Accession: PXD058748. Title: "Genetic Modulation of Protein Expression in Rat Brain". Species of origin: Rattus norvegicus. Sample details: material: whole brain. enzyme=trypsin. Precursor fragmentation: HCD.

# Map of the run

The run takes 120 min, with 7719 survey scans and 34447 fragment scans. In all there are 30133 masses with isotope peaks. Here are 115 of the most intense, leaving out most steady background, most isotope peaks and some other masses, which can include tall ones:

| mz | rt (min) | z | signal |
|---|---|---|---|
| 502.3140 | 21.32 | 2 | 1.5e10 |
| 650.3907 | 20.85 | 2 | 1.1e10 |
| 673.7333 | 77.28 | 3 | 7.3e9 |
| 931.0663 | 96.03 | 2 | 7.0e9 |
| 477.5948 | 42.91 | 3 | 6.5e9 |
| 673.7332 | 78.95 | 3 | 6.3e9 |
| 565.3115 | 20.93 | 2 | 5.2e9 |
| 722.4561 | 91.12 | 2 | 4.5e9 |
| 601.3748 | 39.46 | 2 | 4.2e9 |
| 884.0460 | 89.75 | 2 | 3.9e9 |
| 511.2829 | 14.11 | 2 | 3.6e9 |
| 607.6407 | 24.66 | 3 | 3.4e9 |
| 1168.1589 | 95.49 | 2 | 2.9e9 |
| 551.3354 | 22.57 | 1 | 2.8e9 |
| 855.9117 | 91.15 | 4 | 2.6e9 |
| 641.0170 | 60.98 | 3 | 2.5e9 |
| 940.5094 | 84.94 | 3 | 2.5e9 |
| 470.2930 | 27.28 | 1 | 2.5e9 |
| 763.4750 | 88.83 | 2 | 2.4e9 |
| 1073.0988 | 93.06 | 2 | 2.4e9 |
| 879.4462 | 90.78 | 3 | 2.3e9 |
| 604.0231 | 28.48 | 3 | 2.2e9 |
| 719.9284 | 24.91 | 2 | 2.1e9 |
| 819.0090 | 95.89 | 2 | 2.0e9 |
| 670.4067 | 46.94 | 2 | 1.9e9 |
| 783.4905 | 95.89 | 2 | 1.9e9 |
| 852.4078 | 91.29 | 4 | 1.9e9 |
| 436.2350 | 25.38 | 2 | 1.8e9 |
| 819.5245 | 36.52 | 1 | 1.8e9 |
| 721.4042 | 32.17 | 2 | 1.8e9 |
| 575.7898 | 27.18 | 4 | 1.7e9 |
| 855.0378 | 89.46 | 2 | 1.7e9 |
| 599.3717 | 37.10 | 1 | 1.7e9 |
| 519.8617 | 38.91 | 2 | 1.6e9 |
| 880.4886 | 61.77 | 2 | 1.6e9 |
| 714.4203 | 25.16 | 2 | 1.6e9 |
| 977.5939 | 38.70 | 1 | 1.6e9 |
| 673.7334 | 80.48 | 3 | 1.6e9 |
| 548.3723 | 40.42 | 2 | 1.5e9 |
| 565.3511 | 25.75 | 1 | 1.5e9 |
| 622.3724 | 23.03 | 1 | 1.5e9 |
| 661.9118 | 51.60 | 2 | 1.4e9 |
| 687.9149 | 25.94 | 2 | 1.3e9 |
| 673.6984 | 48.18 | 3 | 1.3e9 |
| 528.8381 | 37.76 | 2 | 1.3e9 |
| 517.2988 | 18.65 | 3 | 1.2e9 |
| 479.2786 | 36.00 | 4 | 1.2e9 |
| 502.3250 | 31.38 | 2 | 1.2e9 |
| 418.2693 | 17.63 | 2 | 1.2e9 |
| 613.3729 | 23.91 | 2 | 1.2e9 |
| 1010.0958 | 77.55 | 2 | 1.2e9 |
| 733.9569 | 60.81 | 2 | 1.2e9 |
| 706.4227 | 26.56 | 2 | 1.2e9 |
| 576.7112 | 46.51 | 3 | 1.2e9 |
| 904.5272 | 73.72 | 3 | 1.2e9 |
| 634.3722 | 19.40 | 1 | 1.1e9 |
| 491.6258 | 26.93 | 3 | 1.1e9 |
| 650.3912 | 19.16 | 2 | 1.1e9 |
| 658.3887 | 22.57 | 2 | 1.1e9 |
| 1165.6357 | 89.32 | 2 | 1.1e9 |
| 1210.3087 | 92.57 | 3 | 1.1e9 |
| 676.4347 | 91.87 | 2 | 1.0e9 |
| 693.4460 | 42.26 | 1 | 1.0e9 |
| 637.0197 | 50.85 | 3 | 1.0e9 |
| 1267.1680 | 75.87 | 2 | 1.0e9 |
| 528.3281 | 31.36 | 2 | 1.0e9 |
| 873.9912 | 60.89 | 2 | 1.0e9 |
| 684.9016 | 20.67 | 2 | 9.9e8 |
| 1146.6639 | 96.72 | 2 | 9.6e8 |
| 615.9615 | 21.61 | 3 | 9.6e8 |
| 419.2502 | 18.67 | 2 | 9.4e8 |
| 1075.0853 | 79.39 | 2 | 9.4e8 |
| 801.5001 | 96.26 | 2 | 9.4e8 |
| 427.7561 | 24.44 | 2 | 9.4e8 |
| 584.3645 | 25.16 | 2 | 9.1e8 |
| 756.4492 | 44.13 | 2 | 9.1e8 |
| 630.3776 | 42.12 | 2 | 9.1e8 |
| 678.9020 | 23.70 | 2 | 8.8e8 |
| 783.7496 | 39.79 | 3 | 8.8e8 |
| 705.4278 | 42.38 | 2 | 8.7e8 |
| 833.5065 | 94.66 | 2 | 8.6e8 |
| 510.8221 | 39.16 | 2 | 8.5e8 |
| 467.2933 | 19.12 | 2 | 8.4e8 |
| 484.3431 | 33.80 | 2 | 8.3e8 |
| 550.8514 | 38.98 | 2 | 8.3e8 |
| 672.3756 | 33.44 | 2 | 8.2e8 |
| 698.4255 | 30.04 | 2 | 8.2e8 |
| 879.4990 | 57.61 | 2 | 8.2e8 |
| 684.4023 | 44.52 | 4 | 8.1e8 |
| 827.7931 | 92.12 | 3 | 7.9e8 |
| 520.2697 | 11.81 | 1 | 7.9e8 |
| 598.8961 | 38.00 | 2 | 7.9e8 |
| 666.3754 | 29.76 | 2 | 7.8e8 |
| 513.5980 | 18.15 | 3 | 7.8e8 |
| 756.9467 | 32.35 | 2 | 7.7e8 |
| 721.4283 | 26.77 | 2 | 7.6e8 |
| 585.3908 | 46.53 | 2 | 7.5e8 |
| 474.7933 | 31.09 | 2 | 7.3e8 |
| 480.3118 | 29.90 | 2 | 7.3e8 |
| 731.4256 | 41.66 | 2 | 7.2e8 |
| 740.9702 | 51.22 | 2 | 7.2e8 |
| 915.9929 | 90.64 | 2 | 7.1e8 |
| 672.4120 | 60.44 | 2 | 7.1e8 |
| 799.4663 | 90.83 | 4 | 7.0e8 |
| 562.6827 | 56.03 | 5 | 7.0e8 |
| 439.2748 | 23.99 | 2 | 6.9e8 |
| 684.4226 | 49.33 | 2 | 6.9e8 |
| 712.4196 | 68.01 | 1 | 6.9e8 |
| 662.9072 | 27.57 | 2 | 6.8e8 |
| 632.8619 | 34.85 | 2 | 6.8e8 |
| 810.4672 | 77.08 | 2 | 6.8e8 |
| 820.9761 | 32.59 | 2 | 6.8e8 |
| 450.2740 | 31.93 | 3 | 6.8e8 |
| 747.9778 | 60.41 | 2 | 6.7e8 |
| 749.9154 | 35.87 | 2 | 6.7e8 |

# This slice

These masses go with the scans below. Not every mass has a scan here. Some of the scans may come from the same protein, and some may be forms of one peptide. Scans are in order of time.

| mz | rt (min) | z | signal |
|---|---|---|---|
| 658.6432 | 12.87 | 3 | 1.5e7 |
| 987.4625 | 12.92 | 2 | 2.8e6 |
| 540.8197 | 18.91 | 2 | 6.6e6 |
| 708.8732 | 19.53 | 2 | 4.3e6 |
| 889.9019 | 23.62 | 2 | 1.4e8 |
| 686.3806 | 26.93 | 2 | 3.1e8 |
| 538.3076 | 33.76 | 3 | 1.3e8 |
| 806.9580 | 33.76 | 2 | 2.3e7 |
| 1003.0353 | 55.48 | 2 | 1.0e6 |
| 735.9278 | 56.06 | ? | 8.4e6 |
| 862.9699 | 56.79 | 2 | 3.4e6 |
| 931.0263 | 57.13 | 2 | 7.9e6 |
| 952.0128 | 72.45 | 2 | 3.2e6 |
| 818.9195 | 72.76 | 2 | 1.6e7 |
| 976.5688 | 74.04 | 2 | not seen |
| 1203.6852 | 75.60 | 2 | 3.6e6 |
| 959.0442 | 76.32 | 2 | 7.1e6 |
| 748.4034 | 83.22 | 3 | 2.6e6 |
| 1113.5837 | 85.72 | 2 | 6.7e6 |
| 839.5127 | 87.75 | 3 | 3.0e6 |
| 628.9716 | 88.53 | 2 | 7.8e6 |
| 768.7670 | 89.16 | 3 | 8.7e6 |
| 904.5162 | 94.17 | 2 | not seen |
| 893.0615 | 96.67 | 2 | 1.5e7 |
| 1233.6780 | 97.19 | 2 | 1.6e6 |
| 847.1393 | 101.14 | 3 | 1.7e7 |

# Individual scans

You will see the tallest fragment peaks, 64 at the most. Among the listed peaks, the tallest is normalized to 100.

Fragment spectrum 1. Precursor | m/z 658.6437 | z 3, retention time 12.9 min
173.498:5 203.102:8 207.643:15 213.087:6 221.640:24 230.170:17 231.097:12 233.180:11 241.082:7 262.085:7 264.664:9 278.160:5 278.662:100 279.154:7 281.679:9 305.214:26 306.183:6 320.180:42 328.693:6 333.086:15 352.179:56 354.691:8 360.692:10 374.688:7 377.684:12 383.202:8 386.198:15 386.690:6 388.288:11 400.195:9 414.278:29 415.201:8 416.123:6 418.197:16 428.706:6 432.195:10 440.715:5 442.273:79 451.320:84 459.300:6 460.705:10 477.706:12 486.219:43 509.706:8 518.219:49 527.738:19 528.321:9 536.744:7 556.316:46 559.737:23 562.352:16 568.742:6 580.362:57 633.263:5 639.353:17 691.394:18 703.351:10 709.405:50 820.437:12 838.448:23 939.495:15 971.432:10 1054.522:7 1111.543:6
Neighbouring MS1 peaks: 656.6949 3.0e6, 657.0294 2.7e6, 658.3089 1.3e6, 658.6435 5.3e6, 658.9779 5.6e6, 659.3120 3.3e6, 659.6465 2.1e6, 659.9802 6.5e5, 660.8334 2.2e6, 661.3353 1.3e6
Candidate peptides:
* [+304.2071]-HNM[+15.9949]C[+57.0215]GDTEEEK[+304.2071] [near certain]
Protein: Glutathione S-transferase Mu 5 (Gstm5, Q9Z1B2)
Annotated peaks: 203.102 -> internal TE-CO; 213.087 -> internal TE-H2O; 221.640 -> b1++; 231.097 -> internal TE; 262.085 -> internal NM[+15.9949]; 278.662 -> b2++; 281.679 -> y2-H2O++; 305.214 -> whole tag; 333.086 -> internal C[+57.0215]GD; 352.179 -> b3++; 414.278 -> a1; 432.195 -> b4++; 442.273 -> b1; 451.320 -> y1; 460.705 -> b5++; 509.706 -> b6-NH3++; 518.219 -> b6++; 528.321 -> a2; 556.316 -> b2; 559.737 -> b7-H2O++; 562.352 -> y2-H2O; 568.742 -> b7++; 580.362 -> y2; 633.263 -> b8++; 639.353 -> b3-CH4SO; 691.394 -> y3-H2O; 703.351 -> b3; 709.405 -> y3; 820.437 -> y4-H2O; 838.448 -> y4; 939.495 -> y5; 971.432 -> b6-CH4SO; 1054.522 -> y6; 1111.543 -> y7

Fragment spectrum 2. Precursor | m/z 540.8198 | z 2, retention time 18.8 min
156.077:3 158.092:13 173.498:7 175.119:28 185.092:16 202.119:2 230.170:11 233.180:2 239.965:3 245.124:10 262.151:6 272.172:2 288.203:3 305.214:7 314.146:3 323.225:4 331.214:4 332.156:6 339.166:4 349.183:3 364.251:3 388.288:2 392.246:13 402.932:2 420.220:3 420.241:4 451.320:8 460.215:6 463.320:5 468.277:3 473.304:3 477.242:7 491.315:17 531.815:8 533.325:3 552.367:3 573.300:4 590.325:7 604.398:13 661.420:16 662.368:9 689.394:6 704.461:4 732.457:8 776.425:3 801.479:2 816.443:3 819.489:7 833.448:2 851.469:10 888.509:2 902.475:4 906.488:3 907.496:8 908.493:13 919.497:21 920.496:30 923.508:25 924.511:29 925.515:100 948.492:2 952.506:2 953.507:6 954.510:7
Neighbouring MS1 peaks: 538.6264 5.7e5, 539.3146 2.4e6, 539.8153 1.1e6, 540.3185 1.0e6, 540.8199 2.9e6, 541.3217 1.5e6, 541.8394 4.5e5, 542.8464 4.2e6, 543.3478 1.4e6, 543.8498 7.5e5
Candidate peptides:
* [+304.2071]-SVIQSSR [near certain]
Protein: Sterile alpha motif domain containing 9 like (Samd9l, A0A8I6AKY8)
Annotated peaks: 158.092 -> y1-NH3; 175.119 -> y1; 245.124 -> y2-NH3; 262.151 -> y2; 305.214 -> whole tag; 332.156 -> y3-NH3; 349.183 -> y3; 364.251 -> a1; 392.246 -> b1; 460.215 -> y4-NH3; 463.320 -> a2; 473.304 -> b2-H2O; 477.242 -> y4; 491.315 -> b2; 531.815 -> prec-H2O++; 573.300 -> y5-NH3; 590.325 -> y5; 604.398 -> b3; 689.394 -> y6; 704.461 -> a4; 732.457 -> b4; 801.479 -> b5-H2O; 819.489 -> b5; 888.509 -> b6-H2O

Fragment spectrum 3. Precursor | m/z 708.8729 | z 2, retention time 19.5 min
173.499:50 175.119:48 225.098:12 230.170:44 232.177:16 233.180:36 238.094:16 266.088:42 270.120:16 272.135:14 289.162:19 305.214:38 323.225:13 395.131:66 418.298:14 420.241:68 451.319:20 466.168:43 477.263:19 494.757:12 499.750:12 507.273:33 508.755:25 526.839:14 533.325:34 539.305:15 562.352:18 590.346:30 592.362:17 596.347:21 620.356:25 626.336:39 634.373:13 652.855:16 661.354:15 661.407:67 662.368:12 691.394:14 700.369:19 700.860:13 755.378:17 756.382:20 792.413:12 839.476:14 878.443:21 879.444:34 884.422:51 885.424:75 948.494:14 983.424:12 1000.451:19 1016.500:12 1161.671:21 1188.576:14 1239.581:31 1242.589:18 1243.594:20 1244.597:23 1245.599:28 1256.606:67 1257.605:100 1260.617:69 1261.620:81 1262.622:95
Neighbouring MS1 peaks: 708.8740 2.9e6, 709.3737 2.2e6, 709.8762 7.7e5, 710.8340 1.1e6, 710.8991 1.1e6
Candidate peptides:
* [+304.2071]-LDEESHINR [near certain]
Protein: Voltage-dependent R-type calcium channel subunit alpha-1E (Cacna1e, Q07652)
Annotated peaks: 175.119 -> y1; 272.135 -> y2-NH3; 289.162 -> y2; 305.214 -> whole tag; 418.298 -> b1; 533.325 -> b2; 539.305 -> y4; 626.336 -> y5; 634.373 -> a3; 662.368 -> b3; 755.378 -> y6; 878.443 -> b5; 884.422 -> y7

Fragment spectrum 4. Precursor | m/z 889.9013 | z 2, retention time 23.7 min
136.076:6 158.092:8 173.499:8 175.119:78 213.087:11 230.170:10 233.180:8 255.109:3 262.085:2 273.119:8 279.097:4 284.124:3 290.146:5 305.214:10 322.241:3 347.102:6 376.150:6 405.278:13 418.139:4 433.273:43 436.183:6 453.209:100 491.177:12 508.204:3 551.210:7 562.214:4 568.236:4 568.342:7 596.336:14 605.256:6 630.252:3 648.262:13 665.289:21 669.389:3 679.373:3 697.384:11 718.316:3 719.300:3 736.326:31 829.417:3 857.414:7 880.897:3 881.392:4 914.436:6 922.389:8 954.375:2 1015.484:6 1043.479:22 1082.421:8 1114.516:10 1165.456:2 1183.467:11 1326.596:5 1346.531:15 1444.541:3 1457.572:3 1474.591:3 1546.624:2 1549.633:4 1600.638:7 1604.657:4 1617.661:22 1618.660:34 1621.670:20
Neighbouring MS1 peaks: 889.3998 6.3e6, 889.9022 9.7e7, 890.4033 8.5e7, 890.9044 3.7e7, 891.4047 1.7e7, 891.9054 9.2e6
Candidate peptides:
* [+304.2071]-QYTC[+57.0215]GEAPDYDR [near certain]
Protein: Glutathione S-transferase Mu 5 (Gstm5, Q9Z1B2)
Annotated peaks: 136.076 -> Y immonium; 158.092 -> y1-NH3; 175.119 -> y1; 213.087 -> internal PD; 262.085 -> internal TC[+57.0215]; 273.119 -> y2-NH3; 279.097 -> internal DY; 284.124 -> internal APD; 290.146 -> y2; 305.214 -> whole tag; 347.102 -> internal C[+57.0215]GE; 376.150 -> internal PDY; 405.278 -> a1; 418.139 -> internal C[+57.0215]GEA; 433.273 -> b1; 436.183 -> y3-NH3; 453.209 -> y3; 491.177 -> internal PDYD; 551.210 -> y4-NH3; 568.236 -> y4; 568.342 -> a2; 596.336 -> b2; 648.262 -> y5-NH3; 665.289 -> y5; 669.389 -> a3; 679.373 -> b3-H2O; 697.384 -> b3; 718.316 -> y6-H2O; 719.300 -> y6-NH3; 736.326 -> y6; 829.417 -> a4; 857.414 -> b4; 880.897 -> prec-H2O++; 881.392 -> prec-NH3++; 914.436 -> b5; 922.389 -> y8; 1015.484 -> a6; 1043.479 -> b6; 1082.421 -> y9; 1114.516 -> b7; 1165.456 -> y10-H2O; 1183.467 -> y10; 1326.596 -> b9; 1346.531 -> y11

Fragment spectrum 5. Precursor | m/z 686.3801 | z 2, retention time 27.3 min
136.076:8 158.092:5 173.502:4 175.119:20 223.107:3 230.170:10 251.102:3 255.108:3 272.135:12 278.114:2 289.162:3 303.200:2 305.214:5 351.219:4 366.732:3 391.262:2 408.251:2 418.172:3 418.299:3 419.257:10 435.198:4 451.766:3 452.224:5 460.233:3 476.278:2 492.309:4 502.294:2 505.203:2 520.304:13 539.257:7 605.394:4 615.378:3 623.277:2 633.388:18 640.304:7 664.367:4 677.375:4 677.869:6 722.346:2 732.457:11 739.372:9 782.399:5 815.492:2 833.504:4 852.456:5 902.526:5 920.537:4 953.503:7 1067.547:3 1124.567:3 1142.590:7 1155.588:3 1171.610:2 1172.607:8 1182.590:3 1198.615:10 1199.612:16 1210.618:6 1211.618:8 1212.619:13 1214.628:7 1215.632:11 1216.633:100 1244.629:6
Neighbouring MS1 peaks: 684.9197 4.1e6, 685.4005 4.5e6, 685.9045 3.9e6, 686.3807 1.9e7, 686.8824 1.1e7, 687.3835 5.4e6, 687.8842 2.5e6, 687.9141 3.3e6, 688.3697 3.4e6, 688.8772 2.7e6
Candidate peptides:
* [+304.2071]-NTIVTSYNR [near certain]
Protein: Aconitate hydratase, mitochondrial (Aco2, Q9ER34)
Annotated peaks: 136.076 -> Y immonium; 158.092 -> y1-NH3; 175.119 -> y1; 223.107 -> internal SY-CO; 251.102 -> internal SY; 272.135 -> y2-NH3; 278.114 -> internal YN; 289.162 -> y2; 305.214 -> whole tag; 391.262 -> a1; 419.257 -> b1; 435.198 -> y3-NH3; 452.224 -> y3; 492.309 -> a2; 502.294 -> b2-H2O; 520.304 -> b2; 539.257 -> y4; 605.394 -> a3; 615.378 -> b3-H2O; 623.277 -> y5-NH3; 633.388 -> b3; 640.304 -> y5; 677.375 -> prec-H2O++; 677.869 -> prec-NH3++; 722.346 -> y6-NH3; 732.457 -> b4; 739.372 -> y6; 815.492 -> b5-H2O; 833.504 -> b5; 852.456 -> y7; 902.526 -> b6-H2O; 920.537 -> b6; 953.503 -> y8

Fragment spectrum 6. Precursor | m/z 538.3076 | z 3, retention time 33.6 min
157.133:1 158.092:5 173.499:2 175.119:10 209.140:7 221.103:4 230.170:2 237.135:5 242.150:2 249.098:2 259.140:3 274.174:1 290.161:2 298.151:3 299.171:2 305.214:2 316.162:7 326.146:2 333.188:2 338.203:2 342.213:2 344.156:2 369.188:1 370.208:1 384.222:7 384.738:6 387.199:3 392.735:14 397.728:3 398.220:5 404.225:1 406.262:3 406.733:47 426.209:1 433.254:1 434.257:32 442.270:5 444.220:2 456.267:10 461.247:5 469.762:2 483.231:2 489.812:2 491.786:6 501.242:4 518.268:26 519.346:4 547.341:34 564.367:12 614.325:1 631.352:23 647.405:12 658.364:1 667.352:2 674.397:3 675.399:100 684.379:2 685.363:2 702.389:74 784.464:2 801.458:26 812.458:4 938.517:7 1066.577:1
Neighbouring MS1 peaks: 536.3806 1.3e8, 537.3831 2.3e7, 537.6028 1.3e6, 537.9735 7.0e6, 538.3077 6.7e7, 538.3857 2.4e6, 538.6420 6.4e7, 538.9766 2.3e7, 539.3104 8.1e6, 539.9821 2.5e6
Candidate peptides:
* [+304.2071]-ELQHVALGGAGTR [near certain]
Protein: Secretory carrier-associated membrane protein (Scamp3, E9PTW1)
Annotated peaks: 158.092 -> y1-NH3; 175.119 -> y1; 209.140 -> internal HV-CO; 237.135 -> internal HV; 242.150 -> internal LQ; 259.140 -> y2-NH3; 299.171 -> internal ALGG; 305.214 -> whole tag; 316.162 -> y3-NH3; 333.188 -> y3; 387.199 -> y4-NH3; 397.728 -> b4-H2O++; 398.220 -> b4-NH3++; 404.225 -> y4; 406.262 -> a1; 406.733 -> b4++; 434.257 -> b1; 444.220 -> y5-NH3; 456.267 -> b5++; 461.247 -> y5; 469.762 -> y10++; 491.786 -> b6++; 501.242 -> y6-NH3; 518.268 -> y6; 519.346 -> a2; 547.341 -> b2; 614.325 -> y7-NH3; 631.352 -> y7; 647.405 -> a3; 675.399 -> b3; 684.379 -> y8-H2O; 685.363 -> y8-NH3; 702.389 -> y8; 784.464 -> a4; 801.458 -> y9; 812.458 -> b4; 938.517 -> y10; 1066.577 -> y11

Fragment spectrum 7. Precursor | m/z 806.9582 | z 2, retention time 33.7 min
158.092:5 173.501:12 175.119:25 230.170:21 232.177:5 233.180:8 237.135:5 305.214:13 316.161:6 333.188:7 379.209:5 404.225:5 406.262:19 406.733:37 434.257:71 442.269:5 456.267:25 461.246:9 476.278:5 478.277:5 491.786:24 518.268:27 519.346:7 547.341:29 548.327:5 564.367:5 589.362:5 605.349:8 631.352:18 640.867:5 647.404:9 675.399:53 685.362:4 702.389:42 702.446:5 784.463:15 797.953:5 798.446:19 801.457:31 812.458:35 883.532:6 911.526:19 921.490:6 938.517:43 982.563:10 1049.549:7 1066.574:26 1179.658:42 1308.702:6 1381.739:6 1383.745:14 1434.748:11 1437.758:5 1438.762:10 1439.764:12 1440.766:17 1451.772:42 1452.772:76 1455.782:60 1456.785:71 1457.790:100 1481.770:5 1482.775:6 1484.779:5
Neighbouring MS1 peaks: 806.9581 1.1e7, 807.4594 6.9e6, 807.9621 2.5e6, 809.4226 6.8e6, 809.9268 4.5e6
Same neutral mass as scan 6, in a different charge state and at about the same time. Shared peaks include that scan's y4, y5, y6, y7, y8, y9, y10 and y11.
Candidate peptides:
* [+304.2071]-ELQHVALGGAGTR [near certain]
Protein: Secretory carrier-associated membrane protein (Scamp3, E9PTW1)
Annotated peaks: 158.092 -> y1-NH3; 175.119 -> y1; 237.135 -> internal HV; 305.214 -> whole tag; 316.161 -> y3-NH3; 333.188 -> y3; 379.209 -> internal LQH; 404.225 -> y4; 406.262 -> a1; 434.257 -> b1; 461.246 -> y5; 478.277 -> internal LQHV; 491.786 -> b6++; 518.268 -> y6; 519.346 -> a2; 547.341 -> b2; 548.327 -> b7++; 605.349 -> b9++; 631.352 -> y7; 640.867 -> b10++; 647.404 -> a3; 675.399 -> b3; 685.362 -> y8-NH3; 702.389 -> y8; 784.463 -> a4; 797.953 -> prec-H2O++; 798.446 -> prec-NH3++; 801.457 -> y9; 812.458 -> b4; 883.532 -> a5; 911.526 -> b5; 921.490 -> y10-NH3; 938.517 -> y10; 982.563 -> b6; 1049.549 -> y11-NH3; 1066.574 -> y11; 1179.658 -> y12

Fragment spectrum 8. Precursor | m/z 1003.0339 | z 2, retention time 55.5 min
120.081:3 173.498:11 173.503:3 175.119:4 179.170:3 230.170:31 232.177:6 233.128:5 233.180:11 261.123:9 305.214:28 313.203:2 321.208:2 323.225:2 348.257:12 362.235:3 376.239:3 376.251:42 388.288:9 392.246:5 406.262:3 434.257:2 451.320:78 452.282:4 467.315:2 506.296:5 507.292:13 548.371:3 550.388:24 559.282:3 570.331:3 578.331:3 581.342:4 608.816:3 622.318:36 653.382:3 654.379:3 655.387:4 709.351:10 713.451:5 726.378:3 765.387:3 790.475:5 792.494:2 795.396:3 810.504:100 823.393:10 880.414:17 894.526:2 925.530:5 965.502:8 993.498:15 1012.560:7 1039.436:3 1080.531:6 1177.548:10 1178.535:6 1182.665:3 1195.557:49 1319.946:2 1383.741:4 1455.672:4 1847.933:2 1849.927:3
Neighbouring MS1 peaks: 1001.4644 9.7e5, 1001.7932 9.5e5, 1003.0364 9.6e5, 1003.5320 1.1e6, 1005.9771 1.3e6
Candidate peptides:
* [+304.2071]-AMDSNGLSDPYVK[+304.2071] [near certain]
Protein: Multiple C2 and transmembrane domain-containing protein 1 (Mctp1, D4ABL6)
Annotated peaks: 233.128 -> internal PY-CO; 261.123 -> internal PY; 305.214 -> whole tag; 348.257 -> a1; 376.251 -> b1; 451.320 -> y1; 507.292 -> b2; 550.388 -> y2; 622.318 -> b3; 709.351 -> b4; 713.451 -> y3; 792.494 -> y4-H2O; 795.396 -> a5; 810.504 -> y4; 823.393 -> b5; 880.414 -> b6; 925.530 -> y5; 965.502 -> a7; 993.498 -> b7; 1012.560 -> y6; 1080.531 -> b8; 1177.548 -> b9-H2O; 1178.535 -> b9-NH3; 1182.665 -> y8; 1195.557 -> b9; 1383.741 -> y10; 1455.672 -> b11

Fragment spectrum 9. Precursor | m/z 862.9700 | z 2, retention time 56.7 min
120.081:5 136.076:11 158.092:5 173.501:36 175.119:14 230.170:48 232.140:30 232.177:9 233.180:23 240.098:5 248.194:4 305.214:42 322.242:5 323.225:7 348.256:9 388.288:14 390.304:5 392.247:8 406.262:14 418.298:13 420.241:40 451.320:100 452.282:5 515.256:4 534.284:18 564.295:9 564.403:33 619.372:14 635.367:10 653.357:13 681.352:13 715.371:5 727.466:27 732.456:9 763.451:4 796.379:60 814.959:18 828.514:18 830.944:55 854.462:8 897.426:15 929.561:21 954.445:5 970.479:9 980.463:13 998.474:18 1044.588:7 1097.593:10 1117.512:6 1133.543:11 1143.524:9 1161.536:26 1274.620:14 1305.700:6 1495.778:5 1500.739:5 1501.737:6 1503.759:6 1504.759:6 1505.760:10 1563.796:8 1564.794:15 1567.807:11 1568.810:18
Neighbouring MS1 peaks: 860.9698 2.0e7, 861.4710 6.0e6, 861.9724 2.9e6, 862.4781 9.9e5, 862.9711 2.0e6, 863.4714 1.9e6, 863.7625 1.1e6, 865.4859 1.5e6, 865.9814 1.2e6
Candidate peptides:
* [+304.2071]-DNFDTTYIK[+304.2071] [near certain]
Protein: Sterile alpha motif domain containing 9 like (Samd9l, A0A8I6AKY8)
Annotated peaks: 120.081 -> F immonium; 136.076 -> Y immonium; 305.214 -> whole tag; 392.247 -> a1; 420.241 -> b1; 451.320 -> y1; 534.284 -> b2; 564.403 -> y2; 653.357 -> y8++; 681.352 -> b3; 727.466 -> y3; 796.379 -> b4; 828.514 -> y4; 854.462 -> prec-NH3++; 897.426 -> b5; 929.561 -> y5; 970.479 -> a6; 980.463 -> b6-H2O; 998.474 -> b6; 1044.588 -> y6; 1133.543 -> a7; 1143.524 -> b7-H2O; 1161.536 -> b7; 1274.620 -> b8; 1305.700 -> y8

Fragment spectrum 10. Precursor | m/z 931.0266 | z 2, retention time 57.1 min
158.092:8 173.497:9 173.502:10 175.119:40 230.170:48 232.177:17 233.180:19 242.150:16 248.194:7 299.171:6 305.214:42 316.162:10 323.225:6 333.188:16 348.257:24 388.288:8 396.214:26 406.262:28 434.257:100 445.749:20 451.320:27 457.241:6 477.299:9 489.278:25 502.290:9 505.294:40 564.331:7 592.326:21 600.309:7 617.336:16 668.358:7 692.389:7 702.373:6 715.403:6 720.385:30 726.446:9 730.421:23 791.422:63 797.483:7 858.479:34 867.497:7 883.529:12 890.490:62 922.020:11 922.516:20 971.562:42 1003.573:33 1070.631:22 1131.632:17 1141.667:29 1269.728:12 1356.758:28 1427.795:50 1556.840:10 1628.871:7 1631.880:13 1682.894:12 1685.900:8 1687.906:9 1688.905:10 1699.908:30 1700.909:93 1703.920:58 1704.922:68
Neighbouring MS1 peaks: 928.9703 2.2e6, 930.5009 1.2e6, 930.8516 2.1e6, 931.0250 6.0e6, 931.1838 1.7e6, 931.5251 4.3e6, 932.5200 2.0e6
Candidate peptides:
* [+304.2071]-EASQAVIQLQGVSAR [near certain]
Protein: Kelch-like family member 26 (Klhl26, A0ABK0LIM8)
Annotated peaks: 158.092 -> y1-NH3; 175.119 -> y1; 242.150 -> internal IQ; 299.171 -> internal QAV; 305.214 -> whole tag; 316.162 -> y3-NH3; 333.188 -> y3; 406.262 -> a1; 434.257 -> b1; 477.299 -> a2; 489.278 -> y5; 505.294 -> b2; 564.331 -> a3; 592.326 -> b3; 600.309 -> y6-NH3; 617.336 -> y6; 692.389 -> a4; 702.373 -> b4-H2O; 720.385 -> b4; 730.421 -> y7; 791.422 -> b5; 858.479 -> y8; 890.490 -> b6; 922.020 -> prec-H2O++; 922.516 -> prec-NH3++; 971.562 -> y9; 1003.573 -> b7; 1070.631 -> y10; 1131.632 -> b8; 1141.667 -> y11; 1269.728 -> y12; 1356.758 -> y13; 1427.795 -> y14

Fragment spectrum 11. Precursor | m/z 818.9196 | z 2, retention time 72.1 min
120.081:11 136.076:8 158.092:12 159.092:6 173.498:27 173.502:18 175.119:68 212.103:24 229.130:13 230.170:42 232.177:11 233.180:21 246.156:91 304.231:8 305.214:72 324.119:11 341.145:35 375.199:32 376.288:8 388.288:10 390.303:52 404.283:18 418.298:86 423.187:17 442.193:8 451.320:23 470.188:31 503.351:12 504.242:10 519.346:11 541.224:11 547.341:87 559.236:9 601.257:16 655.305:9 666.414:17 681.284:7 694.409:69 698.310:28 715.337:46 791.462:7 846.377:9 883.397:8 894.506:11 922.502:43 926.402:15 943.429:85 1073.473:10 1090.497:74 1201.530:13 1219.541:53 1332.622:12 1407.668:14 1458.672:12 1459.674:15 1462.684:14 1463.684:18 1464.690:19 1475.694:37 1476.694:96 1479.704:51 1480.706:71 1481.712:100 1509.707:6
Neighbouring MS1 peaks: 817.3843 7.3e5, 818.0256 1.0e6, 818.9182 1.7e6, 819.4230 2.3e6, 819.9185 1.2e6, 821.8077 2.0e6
Candidate peptides:
* [+304.2071]-IEFPMPNEEAR [near certain]
Protein: 26S proteasome regulatory subunit 6A (Psmc3, Q63569)
Annotated peaks: 120.081 -> F immonium; 158.092 -> y1-NH3; 175.119 -> y1; 212.103 -> internal PN; 229.130 -> y2-NH3; 246.156 -> y2; 305.214 -> whole tag; 341.145 -> internal PNE; 375.199 -> y3; 390.303 -> a1; 418.298 -> b1; 470.188 -> internal PNEE; 504.242 -> y4; 519.346 -> a2; 541.224 -> internal PNEEA; 547.341 -> b2; 601.257 -> y5-NH3; 666.414 -> a3; 694.409 -> b3; 698.310 -> y6-NH3; 715.337 -> y6; 791.462 -> b4; 846.377 -> y7; 894.506 -> a5; 922.502 -> b5; 926.402 -> y8-NH3; 943.429 -> y8; 1073.473 -> y9-NH3; 1090.497 -> y9; 1201.530 -> y10-H2O; 1219.541 -> y10

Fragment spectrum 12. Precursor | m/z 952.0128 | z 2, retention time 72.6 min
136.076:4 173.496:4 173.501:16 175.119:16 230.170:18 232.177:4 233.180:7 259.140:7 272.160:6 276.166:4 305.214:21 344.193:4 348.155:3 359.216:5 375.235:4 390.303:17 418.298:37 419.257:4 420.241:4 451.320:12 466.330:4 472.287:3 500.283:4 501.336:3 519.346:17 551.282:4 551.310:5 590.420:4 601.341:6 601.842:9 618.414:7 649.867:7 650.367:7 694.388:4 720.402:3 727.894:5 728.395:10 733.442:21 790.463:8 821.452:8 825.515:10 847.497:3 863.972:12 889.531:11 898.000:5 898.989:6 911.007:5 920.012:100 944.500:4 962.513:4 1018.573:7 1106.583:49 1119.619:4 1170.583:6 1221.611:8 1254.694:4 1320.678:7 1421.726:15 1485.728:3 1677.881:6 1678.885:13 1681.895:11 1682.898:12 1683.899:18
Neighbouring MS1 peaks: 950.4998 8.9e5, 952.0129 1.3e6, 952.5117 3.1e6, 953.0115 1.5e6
Candidate peptides:
* [+304.2071]-LTVDGVETYM[+15.9949]VVTR [near certain]
Protein: Phosphatidylinositol 5-phosphate 4-kinase type-2 beta (Pip4k2b, O88377)
Annotated peaks: 136.076 -> Y immonium; 175.119 -> y1; 259.140 -> y2-NH3; 276.166 -> y2; 305.214 -> whole tag; 375.235 -> y3; 390.303 -> a1; 418.298 -> b1; 501.336 -> b2-H2O; 519.346 -> b2; 590.420 -> a3; 618.414 -> b3; 720.402 -> y6-CH4SO; 733.442 -> b4; 790.463 -> b5; 821.452 -> y7-CH4SO; 889.531 -> b6; 920.012 -> prec-CH4SO++; 1018.573 -> b7; 1106.583 -> y10-CH4SO; 1119.619 -> b8; 1170.583 -> y10; 1221.611 -> y11-CH4SO; 1320.678 -> y12-CH4SO; 1421.726 -> y13-CH4SO; 1485.728 -> y13

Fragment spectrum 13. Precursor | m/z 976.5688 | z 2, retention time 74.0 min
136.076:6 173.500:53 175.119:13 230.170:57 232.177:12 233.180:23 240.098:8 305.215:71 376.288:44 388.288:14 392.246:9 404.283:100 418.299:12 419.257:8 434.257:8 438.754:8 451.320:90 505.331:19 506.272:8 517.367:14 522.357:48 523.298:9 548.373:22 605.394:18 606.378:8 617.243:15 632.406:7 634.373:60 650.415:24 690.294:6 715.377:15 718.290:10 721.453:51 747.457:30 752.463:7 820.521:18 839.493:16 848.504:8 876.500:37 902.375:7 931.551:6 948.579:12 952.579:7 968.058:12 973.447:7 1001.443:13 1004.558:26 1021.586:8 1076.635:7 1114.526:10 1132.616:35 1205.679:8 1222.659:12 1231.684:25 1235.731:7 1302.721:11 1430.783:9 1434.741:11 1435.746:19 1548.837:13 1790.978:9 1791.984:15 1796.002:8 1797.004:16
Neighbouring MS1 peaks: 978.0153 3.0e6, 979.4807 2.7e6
Candidate peptides:
* [+304.2071]-VTELEQQVAQAK[+304.2071] [near certain]
Protein: SH3 domain-binding protein 5 (Sh3bp5l, A0A8I6B595)
Annotated peaks: 305.215 -> whole tag; 376.288 -> a1; 404.283 -> b1; 451.320 -> y1; 505.331 -> b2; 522.357 -> y2; 606.378 -> a3; 632.406 -> y3-H2O; 634.373 -> b3; 650.415 -> y3; 721.453 -> y4; 747.457 -> b4; 820.521 -> y5; 848.504 -> a5; 876.500 -> b5; 931.551 -> y6-NH3; 948.579 -> y6; 968.058 -> prec-NH3++; 1004.558 -> b6; 1076.635 -> y7; 1132.616 -> b7; 1205.679 -> y8; 1231.684 -> b8; 1302.721 -> b9; 1430.783 -> b10

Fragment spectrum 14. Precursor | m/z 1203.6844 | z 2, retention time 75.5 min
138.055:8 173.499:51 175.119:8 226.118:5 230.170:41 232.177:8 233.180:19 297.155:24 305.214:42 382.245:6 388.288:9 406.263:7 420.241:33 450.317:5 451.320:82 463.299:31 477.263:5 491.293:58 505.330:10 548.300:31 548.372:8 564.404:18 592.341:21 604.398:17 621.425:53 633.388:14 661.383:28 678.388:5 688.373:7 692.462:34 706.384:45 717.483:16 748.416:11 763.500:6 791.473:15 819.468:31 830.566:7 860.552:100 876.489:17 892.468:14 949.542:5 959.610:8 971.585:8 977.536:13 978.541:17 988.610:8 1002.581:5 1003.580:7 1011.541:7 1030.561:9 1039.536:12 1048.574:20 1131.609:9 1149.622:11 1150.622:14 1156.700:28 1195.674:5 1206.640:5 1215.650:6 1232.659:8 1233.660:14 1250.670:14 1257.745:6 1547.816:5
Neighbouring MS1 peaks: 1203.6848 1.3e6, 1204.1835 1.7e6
Candidate peptides:
* [+304.2071]-WTNLGTATTPAQPAAGLK[+304.2071] [near certain]
Protein: Amyloid beta A4 precursor protein-binding family B member 1-interacting protein (Apbb1ip, A0ABK0L790)
Annotated peaks: 226.118 -> internal QP; 297.155 -> internal PAQ; 305.214 -> whole tag; 451.320 -> y1; 463.299 -> a1; 491.293 -> b1; 564.404 -> y2; 592.341 -> b2; 604.398 -> y3-NH3; 621.425 -> y3; 678.388 -> a3; 688.373 -> b3-H2O; 692.462 -> y4; 706.384 -> b3; 763.500 -> y5; 791.473 -> a4; 819.468 -> b4; 860.552 -> y6; 876.489 -> b5; 949.542 -> y17-H2O++; 971.585 -> y7-NH3; 977.536 -> b6; 978.541 -> b6 isotope; 988.610 -> y7; 1030.561 -> b7-H2O; 1048.574 -> b7; 1131.609 -> b8-H2O; 1149.622 -> b8; 1150.622 -> b8 isotope; 1156.700 -> y9; 1232.659 -> b9-H2O; 1250.670 -> b9; 1257.745 -> y10

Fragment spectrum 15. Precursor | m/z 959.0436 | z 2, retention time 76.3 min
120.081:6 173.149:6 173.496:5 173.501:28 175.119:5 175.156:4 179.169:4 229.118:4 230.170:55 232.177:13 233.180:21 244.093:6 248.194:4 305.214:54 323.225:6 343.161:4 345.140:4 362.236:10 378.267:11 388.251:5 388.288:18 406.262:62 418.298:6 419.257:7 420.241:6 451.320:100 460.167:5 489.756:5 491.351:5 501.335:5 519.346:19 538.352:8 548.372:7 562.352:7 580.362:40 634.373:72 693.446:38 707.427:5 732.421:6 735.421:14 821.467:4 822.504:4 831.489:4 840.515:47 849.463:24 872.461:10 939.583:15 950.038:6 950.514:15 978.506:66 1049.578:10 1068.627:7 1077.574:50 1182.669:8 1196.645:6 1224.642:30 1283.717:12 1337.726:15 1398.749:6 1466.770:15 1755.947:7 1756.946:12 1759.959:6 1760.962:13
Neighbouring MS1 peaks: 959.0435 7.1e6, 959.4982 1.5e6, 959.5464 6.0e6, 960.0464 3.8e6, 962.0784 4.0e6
Candidate peptides:
* [+304.2071]-TLDTNEVFLEK[+304.2071] [near certain]
Protein: Myomegalin (Pde4dip, Q9WUJ3)
Annotated peaks: 120.081 -> F immonium; 229.118 -> internal LD; 244.093 -> internal NE; 305.214 -> whole tag; 343.161 -> internal NEV; 345.140 -> internal TNE; 378.267 -> a1; 406.262 -> b1; 451.320 -> y1; 460.167 -> internal DTNE; 491.351 -> a2; 501.335 -> b2-H2O; 519.346 -> b2; 562.352 -> y2-H2O; 580.362 -> y2; 634.373 -> b3; 693.446 -> y3; 707.427 -> a4; 735.421 -> b4; 821.467 -> a5; 822.504 -> y4-H2O; 840.515 -> y4; 849.463 -> b5; 939.583 -> y5; 950.038 -> prec-H2O++; 950.514 -> a6; 978.506 -> b6; 1049.578 -> a7; 1068.627 -> y6; 1077.574 -> b7; 1182.669 -> y7; 1196.645 -> a8; 1224.642 -> b8; 1283.717 -> y8; 1337.726 -> b9; 1398.749 -> y9; 1466.770 -> b10

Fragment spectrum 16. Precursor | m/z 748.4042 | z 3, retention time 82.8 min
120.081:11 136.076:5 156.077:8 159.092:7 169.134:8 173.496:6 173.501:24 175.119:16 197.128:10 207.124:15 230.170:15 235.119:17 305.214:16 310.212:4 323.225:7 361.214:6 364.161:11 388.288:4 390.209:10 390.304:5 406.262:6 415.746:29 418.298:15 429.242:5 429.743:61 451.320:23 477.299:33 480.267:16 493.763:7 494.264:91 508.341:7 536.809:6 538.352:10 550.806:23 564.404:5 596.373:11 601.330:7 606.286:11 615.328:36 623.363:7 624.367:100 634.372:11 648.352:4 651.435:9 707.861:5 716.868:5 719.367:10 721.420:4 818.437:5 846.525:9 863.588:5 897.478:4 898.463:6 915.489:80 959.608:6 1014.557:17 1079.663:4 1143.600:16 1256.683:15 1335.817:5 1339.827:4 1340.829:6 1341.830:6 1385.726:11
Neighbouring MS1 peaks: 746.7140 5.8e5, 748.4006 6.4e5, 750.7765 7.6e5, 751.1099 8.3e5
Candidate peptides:
* [+304.2071]-TAFPHELEVPVLSESQR [near certain]
Protein: Peroxisomal ATPase PEX6 (Pex6, P54777)
Annotated peaks: 120.081 -> F immonium; 169.134 -> internal VP-CO; 175.119 -> y1; 197.128 -> internal VP; 207.124 -> internal PH-CO; 235.119 -> internal PH; 305.214 -> whole tag; 310.212 -> internal PVL; 364.161 -> internal PHE; 390.209 -> y3; 406.262 -> b1; 429.743 -> b5++; 477.299 -> b2; 494.264 -> b6++; 550.806 -> b7++; 596.373 -> a3; 606.286 -> y5; 615.328 -> b8++; 624.367 -> b3; 719.367 -> y6; 721.420 -> b4; 818.437 -> y7; 897.478 -> y8-H2O; 898.463 -> y8-NH3; 915.489 -> y8; 1014.557 -> y9; 1143.600 -> y10; 1256.683 -> y11; 1385.726 -> y12

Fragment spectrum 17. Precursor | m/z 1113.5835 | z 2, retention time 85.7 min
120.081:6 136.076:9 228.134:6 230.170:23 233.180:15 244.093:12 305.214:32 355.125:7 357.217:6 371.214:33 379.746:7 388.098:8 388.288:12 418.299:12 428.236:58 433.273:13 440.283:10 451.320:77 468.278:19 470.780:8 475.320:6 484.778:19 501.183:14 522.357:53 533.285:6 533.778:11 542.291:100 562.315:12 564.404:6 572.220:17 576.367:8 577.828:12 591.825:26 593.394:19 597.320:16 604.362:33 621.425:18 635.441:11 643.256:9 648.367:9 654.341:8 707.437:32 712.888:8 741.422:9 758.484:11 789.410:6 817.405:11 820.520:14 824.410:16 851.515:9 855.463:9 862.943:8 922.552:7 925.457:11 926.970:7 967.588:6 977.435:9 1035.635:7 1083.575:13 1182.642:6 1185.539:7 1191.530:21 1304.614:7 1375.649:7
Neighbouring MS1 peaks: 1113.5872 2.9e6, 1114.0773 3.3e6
Candidate peptides:
* [+304.2071]-YEGYC[+57.0215]VDLASEIAK[+304.2071] [near certain]
Protein: Glutamate receptor 4 (Gria4, P19493)
Annotated peaks: 136.076 -> Y immonium; 305.214 -> whole tag; 440.283 -> a1; 451.320 -> y1; 468.278 -> b1; 522.357 -> y2; 597.320 -> b2; 635.441 -> y3; 654.341 -> b3; 789.410 -> a4; 817.405 -> b4; 851.515 -> y5; 922.552 -> y6; 977.435 -> b5; 1035.635 -> y7; 1191.530 -> b7; 1304.614 -> b8; 1375.649 -> b9

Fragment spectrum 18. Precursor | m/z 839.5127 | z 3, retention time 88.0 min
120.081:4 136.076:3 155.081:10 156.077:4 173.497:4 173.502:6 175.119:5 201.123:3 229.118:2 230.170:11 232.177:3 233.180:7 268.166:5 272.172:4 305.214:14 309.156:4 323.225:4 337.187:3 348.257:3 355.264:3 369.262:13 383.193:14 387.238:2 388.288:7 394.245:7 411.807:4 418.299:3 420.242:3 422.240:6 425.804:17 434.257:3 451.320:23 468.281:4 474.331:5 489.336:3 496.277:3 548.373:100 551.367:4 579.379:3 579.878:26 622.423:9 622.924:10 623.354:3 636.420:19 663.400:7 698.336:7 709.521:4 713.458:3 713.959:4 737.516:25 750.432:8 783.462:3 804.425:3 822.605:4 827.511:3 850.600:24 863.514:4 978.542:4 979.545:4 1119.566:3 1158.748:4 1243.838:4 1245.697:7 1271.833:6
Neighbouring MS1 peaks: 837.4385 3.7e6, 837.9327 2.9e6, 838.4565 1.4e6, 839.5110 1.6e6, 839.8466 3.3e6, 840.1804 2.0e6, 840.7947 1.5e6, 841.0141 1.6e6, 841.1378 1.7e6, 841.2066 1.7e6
Candidate peptides:
* [+304.2071]-K[+304.2071]LPPGGIPGIDLSDPK[+304.2071] [near certain]
Protein: Transcription factor YY2 (Yy1, Q8CHJ4)
Annotated peaks: 155.081 -> internal PG; 201.123 -> internal LS; 229.118 -> internal ID; 268.166 -> internal GIP; 305.214 -> whole tag; 309.156 -> internal PPGG; 369.262 -> b1++; 383.193 -> internal PGID; 422.240 -> internal PPGGI; 425.804 -> b2++; 451.320 -> y1; 474.331 -> b3++; 496.277 -> internal PGIDL; 548.373 -> y2; 551.367 -> b5++; 579.878 -> b6++; 623.354 -> y9++; 636.420 -> b7++; 663.400 -> y3; 709.521 -> a1; 713.458 -> b9++; 713.959 -> b9++ isotope; 737.516 -> b1; 750.432 -> y4; 822.605 -> a2; 827.511 -> b11++; 850.600 -> b2; 863.514 -> y5; 978.542 -> y6; 979.545 -> y6 isotope; 1158.748 -> b6; 1243.838 -> a7; 1245.697 -> y9; 1271.833 -> b7

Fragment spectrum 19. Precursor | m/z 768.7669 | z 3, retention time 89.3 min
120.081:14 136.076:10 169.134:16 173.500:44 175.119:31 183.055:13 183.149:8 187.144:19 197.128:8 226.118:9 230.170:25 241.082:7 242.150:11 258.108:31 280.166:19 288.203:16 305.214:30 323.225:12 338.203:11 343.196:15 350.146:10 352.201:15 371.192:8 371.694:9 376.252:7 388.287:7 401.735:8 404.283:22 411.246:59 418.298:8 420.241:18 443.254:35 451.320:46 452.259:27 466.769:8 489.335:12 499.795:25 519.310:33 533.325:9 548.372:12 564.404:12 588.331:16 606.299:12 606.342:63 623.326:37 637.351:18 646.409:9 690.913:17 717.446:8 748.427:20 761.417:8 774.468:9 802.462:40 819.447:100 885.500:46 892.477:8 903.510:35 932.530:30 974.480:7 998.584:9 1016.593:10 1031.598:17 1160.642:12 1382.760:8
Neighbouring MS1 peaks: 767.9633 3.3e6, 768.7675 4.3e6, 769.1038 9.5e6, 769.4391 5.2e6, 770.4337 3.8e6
Candidate peptides:
* [+304.2071]-VDSPVTIQEVLPVPDHVR [near certain]
Protein: Next to BRCA1 gene 1 protein (Nbr1, Q501R9)
Annotated peaks: 169.134 -> internal PV-CO; 175.119 -> y1; 197.128 -> internal PV; 242.150 -> internal IQ; 258.108 -> internal QE; 305.214 -> whole tag; 343.196 -> internal TIQ; 350.146 -> internal PDH; 371.192 -> internal IQE; 404.283 -> b1; 411.246 -> y3; 466.769 -> y8++; 519.310 -> b2; 588.331 -> b3-H2O; 606.299 -> y5-NH3; 606.342 -> b3; 623.326 -> y5; 774.468 -> a5; 802.462 -> b5; 819.447 -> y7; 885.500 -> b6-H2O; 903.510 -> b6; 932.530 -> y8; 998.584 -> b7-H2O; 1016.593 -> b7; 1031.598 -> y9; 1160.642 -> y10

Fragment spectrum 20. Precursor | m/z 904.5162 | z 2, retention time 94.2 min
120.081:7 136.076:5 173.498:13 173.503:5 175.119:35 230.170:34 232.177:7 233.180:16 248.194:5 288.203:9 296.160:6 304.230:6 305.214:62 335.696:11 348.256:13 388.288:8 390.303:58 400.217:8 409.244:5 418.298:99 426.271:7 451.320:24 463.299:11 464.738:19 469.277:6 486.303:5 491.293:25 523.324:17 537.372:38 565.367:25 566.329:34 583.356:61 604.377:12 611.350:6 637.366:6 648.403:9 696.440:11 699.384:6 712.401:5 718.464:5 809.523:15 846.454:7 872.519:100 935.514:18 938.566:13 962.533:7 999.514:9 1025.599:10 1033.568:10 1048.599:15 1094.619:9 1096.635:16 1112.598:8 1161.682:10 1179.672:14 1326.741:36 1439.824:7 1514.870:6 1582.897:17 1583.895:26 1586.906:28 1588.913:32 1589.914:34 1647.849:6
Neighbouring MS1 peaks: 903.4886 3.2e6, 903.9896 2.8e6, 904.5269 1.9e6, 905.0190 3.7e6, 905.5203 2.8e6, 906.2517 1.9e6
Candidate peptides:
* [+304.2071]-IFM[+15.9949]ASEILPPTLR [near certain]
Protein: Ras GTPase-activating protein 1 (Rasa1, P50904)
Annotated peaks: 120.081 -> F immonium; 175.119 -> y1; 288.203 -> y2; 296.160 -> internal PPT; 305.214 -> whole tag; 390.303 -> a1; 409.244 -> internal LPPT; 418.298 -> b1; 469.277 -> y4-NH3; 486.303 -> y4; 537.372 -> a2; 565.367 -> b2; 566.329 -> y5-NH3; 583.356 -> y5; 648.403 -> b3-CH4SO; 696.440 -> y6; 712.401 -> b3; 809.523 -> y7; 872.519 -> prec-CH4SO++; 935.514 -> b6-CH4SO; 938.566 -> y8; 999.514 -> b6; 1025.599 -> y9; 1048.599 -> b7-CH4SO; 1096.635 -> y10; 1112.598 -> b7; 1161.682 -> b8-CH4SO; 1179.672 -> y11-CH4SO; 1326.741 -> y12-CH4SO

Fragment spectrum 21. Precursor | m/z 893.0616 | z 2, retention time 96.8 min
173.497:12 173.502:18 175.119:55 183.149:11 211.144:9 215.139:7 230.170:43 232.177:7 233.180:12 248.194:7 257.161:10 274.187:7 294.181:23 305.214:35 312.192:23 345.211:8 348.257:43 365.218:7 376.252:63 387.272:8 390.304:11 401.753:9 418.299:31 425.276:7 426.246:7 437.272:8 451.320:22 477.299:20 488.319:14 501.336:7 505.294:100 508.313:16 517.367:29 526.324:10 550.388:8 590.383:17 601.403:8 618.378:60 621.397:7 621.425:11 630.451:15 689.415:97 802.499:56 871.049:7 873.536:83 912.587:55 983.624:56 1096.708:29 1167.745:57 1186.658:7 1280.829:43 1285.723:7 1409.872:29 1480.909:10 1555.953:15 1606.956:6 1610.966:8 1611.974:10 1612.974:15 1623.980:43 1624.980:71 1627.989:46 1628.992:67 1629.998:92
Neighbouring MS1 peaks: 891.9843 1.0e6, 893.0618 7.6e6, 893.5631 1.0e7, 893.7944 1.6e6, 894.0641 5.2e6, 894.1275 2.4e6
Candidate peptides:
* [+304.2071]-AEIAIAPLTITLVR [near certain]
Protein: Glutamate receptor 4 (Gria4, P19493)
Annotated peaks: 175.119 -> y1; 183.149 -> internal PL-CO; 211.144 -> internal PL; 215.139 -> internal LT; 257.161 -> y2-NH3; 274.187 -> y2; 294.181 -> internal PLT-H2O; 305.214 -> whole tag; 312.192 -> internal PLT; 348.257 -> a1; 376.252 -> b1; 387.272 -> y3; 425.276 -> internal PLTI; 477.299 -> a2; 488.319 -> y4; 505.294 -> b2; 526.324 -> internal PLTIT; 590.383 -> a3; 601.403 -> y5; 618.378 -> b3; 689.415 -> b4; 802.499 -> b5; 873.536 -> b6; 912.587 -> y8; 983.624 -> y9; 1096.708 -> y10; 1167.745 -> y11; 1280.829 -> y12; 1409.872 -> y13

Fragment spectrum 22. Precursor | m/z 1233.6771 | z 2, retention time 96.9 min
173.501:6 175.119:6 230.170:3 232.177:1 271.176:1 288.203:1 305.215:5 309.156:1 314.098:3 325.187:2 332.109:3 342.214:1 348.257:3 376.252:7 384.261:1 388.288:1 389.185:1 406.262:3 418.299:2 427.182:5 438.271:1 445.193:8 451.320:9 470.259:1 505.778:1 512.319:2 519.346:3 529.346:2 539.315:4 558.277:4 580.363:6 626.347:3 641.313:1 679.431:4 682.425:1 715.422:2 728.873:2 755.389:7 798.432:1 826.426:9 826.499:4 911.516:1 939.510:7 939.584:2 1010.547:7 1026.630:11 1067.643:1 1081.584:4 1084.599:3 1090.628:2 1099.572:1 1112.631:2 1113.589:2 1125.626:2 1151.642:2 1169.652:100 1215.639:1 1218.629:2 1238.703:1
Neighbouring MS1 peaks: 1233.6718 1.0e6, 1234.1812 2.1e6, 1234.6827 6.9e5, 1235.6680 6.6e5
Candidate peptides:
* [+304.2071]-AYSEALAAFGNGALFVEK[+304.2071] [near certain]
Protein: Pyruvate carboxylase, mitochondrial (Pc, P52873)
Annotated peaks: 305.215 -> whole tag; 348.257 -> a1; 376.252 -> b1; 451.320 -> y1; 539.315 -> b2; 580.363 -> y2; 626.347 -> b3; 679.431 -> y3; 755.389 -> b4; 798.432 -> a5; 826.426 -> b5; 826.499 -> y4; 911.516 -> a6; 939.510 -> b6; 939.584 -> y5; 1010.547 -> b7; 1067.643 -> y7; 1081.584 -> b8; 1238.703 -> y9

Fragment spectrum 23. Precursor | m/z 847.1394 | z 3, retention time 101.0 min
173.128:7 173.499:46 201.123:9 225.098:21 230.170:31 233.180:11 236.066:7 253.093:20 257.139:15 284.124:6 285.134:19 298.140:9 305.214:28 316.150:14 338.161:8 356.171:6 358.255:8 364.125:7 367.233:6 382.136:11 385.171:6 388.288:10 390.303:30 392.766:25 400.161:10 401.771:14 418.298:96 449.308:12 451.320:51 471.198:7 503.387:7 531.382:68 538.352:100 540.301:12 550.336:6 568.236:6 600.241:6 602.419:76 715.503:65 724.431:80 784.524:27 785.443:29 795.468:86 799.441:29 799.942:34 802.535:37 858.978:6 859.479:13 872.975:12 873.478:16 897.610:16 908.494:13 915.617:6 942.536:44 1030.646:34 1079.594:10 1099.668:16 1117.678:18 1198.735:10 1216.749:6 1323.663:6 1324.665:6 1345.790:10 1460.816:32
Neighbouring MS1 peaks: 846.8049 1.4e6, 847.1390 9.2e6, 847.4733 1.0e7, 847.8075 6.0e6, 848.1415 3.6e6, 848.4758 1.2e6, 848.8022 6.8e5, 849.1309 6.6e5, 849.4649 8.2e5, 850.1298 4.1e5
Candidate peptides:
* [+304.2071]-LIALSIDSVEDHFAWSK[+304.2071] [near certain]
Protein: Peroxiredoxin-6 (Prdx6, O35244)
Annotated peaks: 173.128 -> internal LS-CO; 201.123 -> internal LS; 225.098 -> internal DH-CO; 253.093 -> internal DH; 257.139 -> internal HF-CO; 285.134 -> internal HF; 298.140 -> internal SID-H2O; 305.214 -> whole tag; 316.150 -> internal SID; 356.171 -> internal HFA; 364.125 -> internal EDH-H2O; 382.136 -> internal EDH; 390.303 -> a1; 400.161 -> internal DHF; 418.298 -> b1; 451.320 -> y1; 471.198 -> internal DHFA; 503.387 -> a2; 531.382 -> b2; 538.352 -> y2; 540.301 -> y6++; 602.419 -> b3; 715.503 -> b4; 724.431 -> y3; 784.524 -> b5-H2O; 795.468 -> y4; 799.441 -> b12++; 799.942 -> b12++ isotope; 802.535 -> b5; 872.975 -> b13++; 873.478 -> b13++ isotope; 897.610 -> b6-H2O; 908.494 -> b14++; 915.617 -> b6; 942.536 -> y5; 1030.646 -> b7; 1079.594 -> y6; 1099.668 -> b8-H2O; 1117.678 -> b8; 1198.735 -> b9-H2O; 1216.749 -> b9; 1323.663 -> y8; 1324.665 -> y8 isotope; 1345.790 -> b10; 1460.816 -> b11

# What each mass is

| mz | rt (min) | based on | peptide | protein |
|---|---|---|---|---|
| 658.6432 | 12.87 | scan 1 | [+304.2071]-HNM[+15.9949]C[+57.0215]GDTEEEK[+304.2071] | Gstm5 |
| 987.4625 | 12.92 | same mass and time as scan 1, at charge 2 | [+304.2071]-HNM[+15.9949]C[+57.0215]GDTEEEK[+304.2071] | Gstm5 |
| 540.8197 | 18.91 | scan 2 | [+304.2071]-SVIQSSR | Samd9l |
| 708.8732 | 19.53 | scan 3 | [+304.2071]-LDEESHINR | Cacna1e |
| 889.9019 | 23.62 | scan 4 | [+304.2071]-QYTC[+57.0215]GEAPDYDR | Gstm5 |
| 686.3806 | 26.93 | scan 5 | [+304.2071]-NTIVTSYNR | Aco2 |
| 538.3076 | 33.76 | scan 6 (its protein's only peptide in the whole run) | [+304.2071]-ELQHVALGGAGTR | Scamp3 (rests on one peptide) |
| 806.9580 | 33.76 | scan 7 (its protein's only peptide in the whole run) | [+304.2071]-ELQHVALGGAGTR | Scamp3 (rests on one peptide) |
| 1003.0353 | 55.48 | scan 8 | [+304.2071]-AMDSNGLSDPYVK[+304.2071] | Mctp1 |
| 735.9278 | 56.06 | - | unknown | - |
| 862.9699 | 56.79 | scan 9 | [+304.2071]-DNFDTTYIK[+304.2071] | Samd9l |
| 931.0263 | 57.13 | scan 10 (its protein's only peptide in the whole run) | [+304.2071]-EASQAVIQLQGVSAR | Klhl26 (rests on one peptide) |
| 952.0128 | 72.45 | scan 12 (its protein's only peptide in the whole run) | [+304.2071]-LTVDGVETYM[+15.9949]VVTR | Pip4k2b (rests on one peptide) |
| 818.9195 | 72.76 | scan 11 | [+304.2071]-IEFPMPNEEAR | Psmc3 |
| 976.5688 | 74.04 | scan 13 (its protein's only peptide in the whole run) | [+304.2071]-VTELEQQVAQAK[+304.2071] | Sh3bp5l (rests on one peptide) |
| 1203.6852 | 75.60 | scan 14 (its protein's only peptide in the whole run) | [+304.2071]-WTNLGTATTPAQPAAGLK[+304.2071] | Apbb1ip (rests on one peptide) |
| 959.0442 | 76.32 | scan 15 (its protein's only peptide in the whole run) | [+304.2071]-TLDTNEVFLEK[+304.2071] | Pde4dip (rests on one peptide) |
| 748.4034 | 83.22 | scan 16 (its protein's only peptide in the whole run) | [+304.2071]-TAFPHELEVPVLSESQR | Pex6 (rests on one peptide) |
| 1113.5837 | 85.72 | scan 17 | [+304.2071]-YEGYC[+57.0215]VDLASEIAK[+304.2071] | Gria4 |
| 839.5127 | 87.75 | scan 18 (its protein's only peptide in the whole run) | [+304.2071]-K[+304.2071]LPPGGIPGIDLSDPK[+304.2071] | Yy1 (rests on one peptide) |
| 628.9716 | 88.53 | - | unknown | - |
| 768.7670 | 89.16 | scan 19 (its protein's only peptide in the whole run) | [+304.2071]-VDSPVTIQEVLPVPDHVR | Nbr1 (rests on one peptide) |
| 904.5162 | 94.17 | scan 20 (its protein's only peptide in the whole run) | [+304.2071]-IFM[+15.9949]ASEILPPTLR | Rasa1 (rests on one peptide) |
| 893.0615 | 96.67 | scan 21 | [+304.2071]-AEIAIAPLTITLVR | Gria4 |
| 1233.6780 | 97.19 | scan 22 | [+304.2071]-AYSEALAAFGNGALFVEK[+304.2071] | Pc |
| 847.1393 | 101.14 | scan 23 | [+304.2071]-LIALSIDSVEDHFAWSK[+304.2071] | Prdx6 |

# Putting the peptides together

- Scans 1 and 4: 2 peptides of Glutathione S-transferase Mu 5 (Gstm5, Q9Z1B2). These scans cover residues 36-47 and 88-98 of its 225 residues.
- Scans 2 and 9: 2 peptides of Sterile alpha motif domain containing 9 like (Samd9l, A0A8I6AKY8). These scans cover residues 616-622 and 884-892 of its 1574 residues.
- Scans 17 and 21: 2 peptides of Glutamate receptor 4 (Gria4, P19493). These scans cover residues 443-456 and 494-507 of its 902 residues.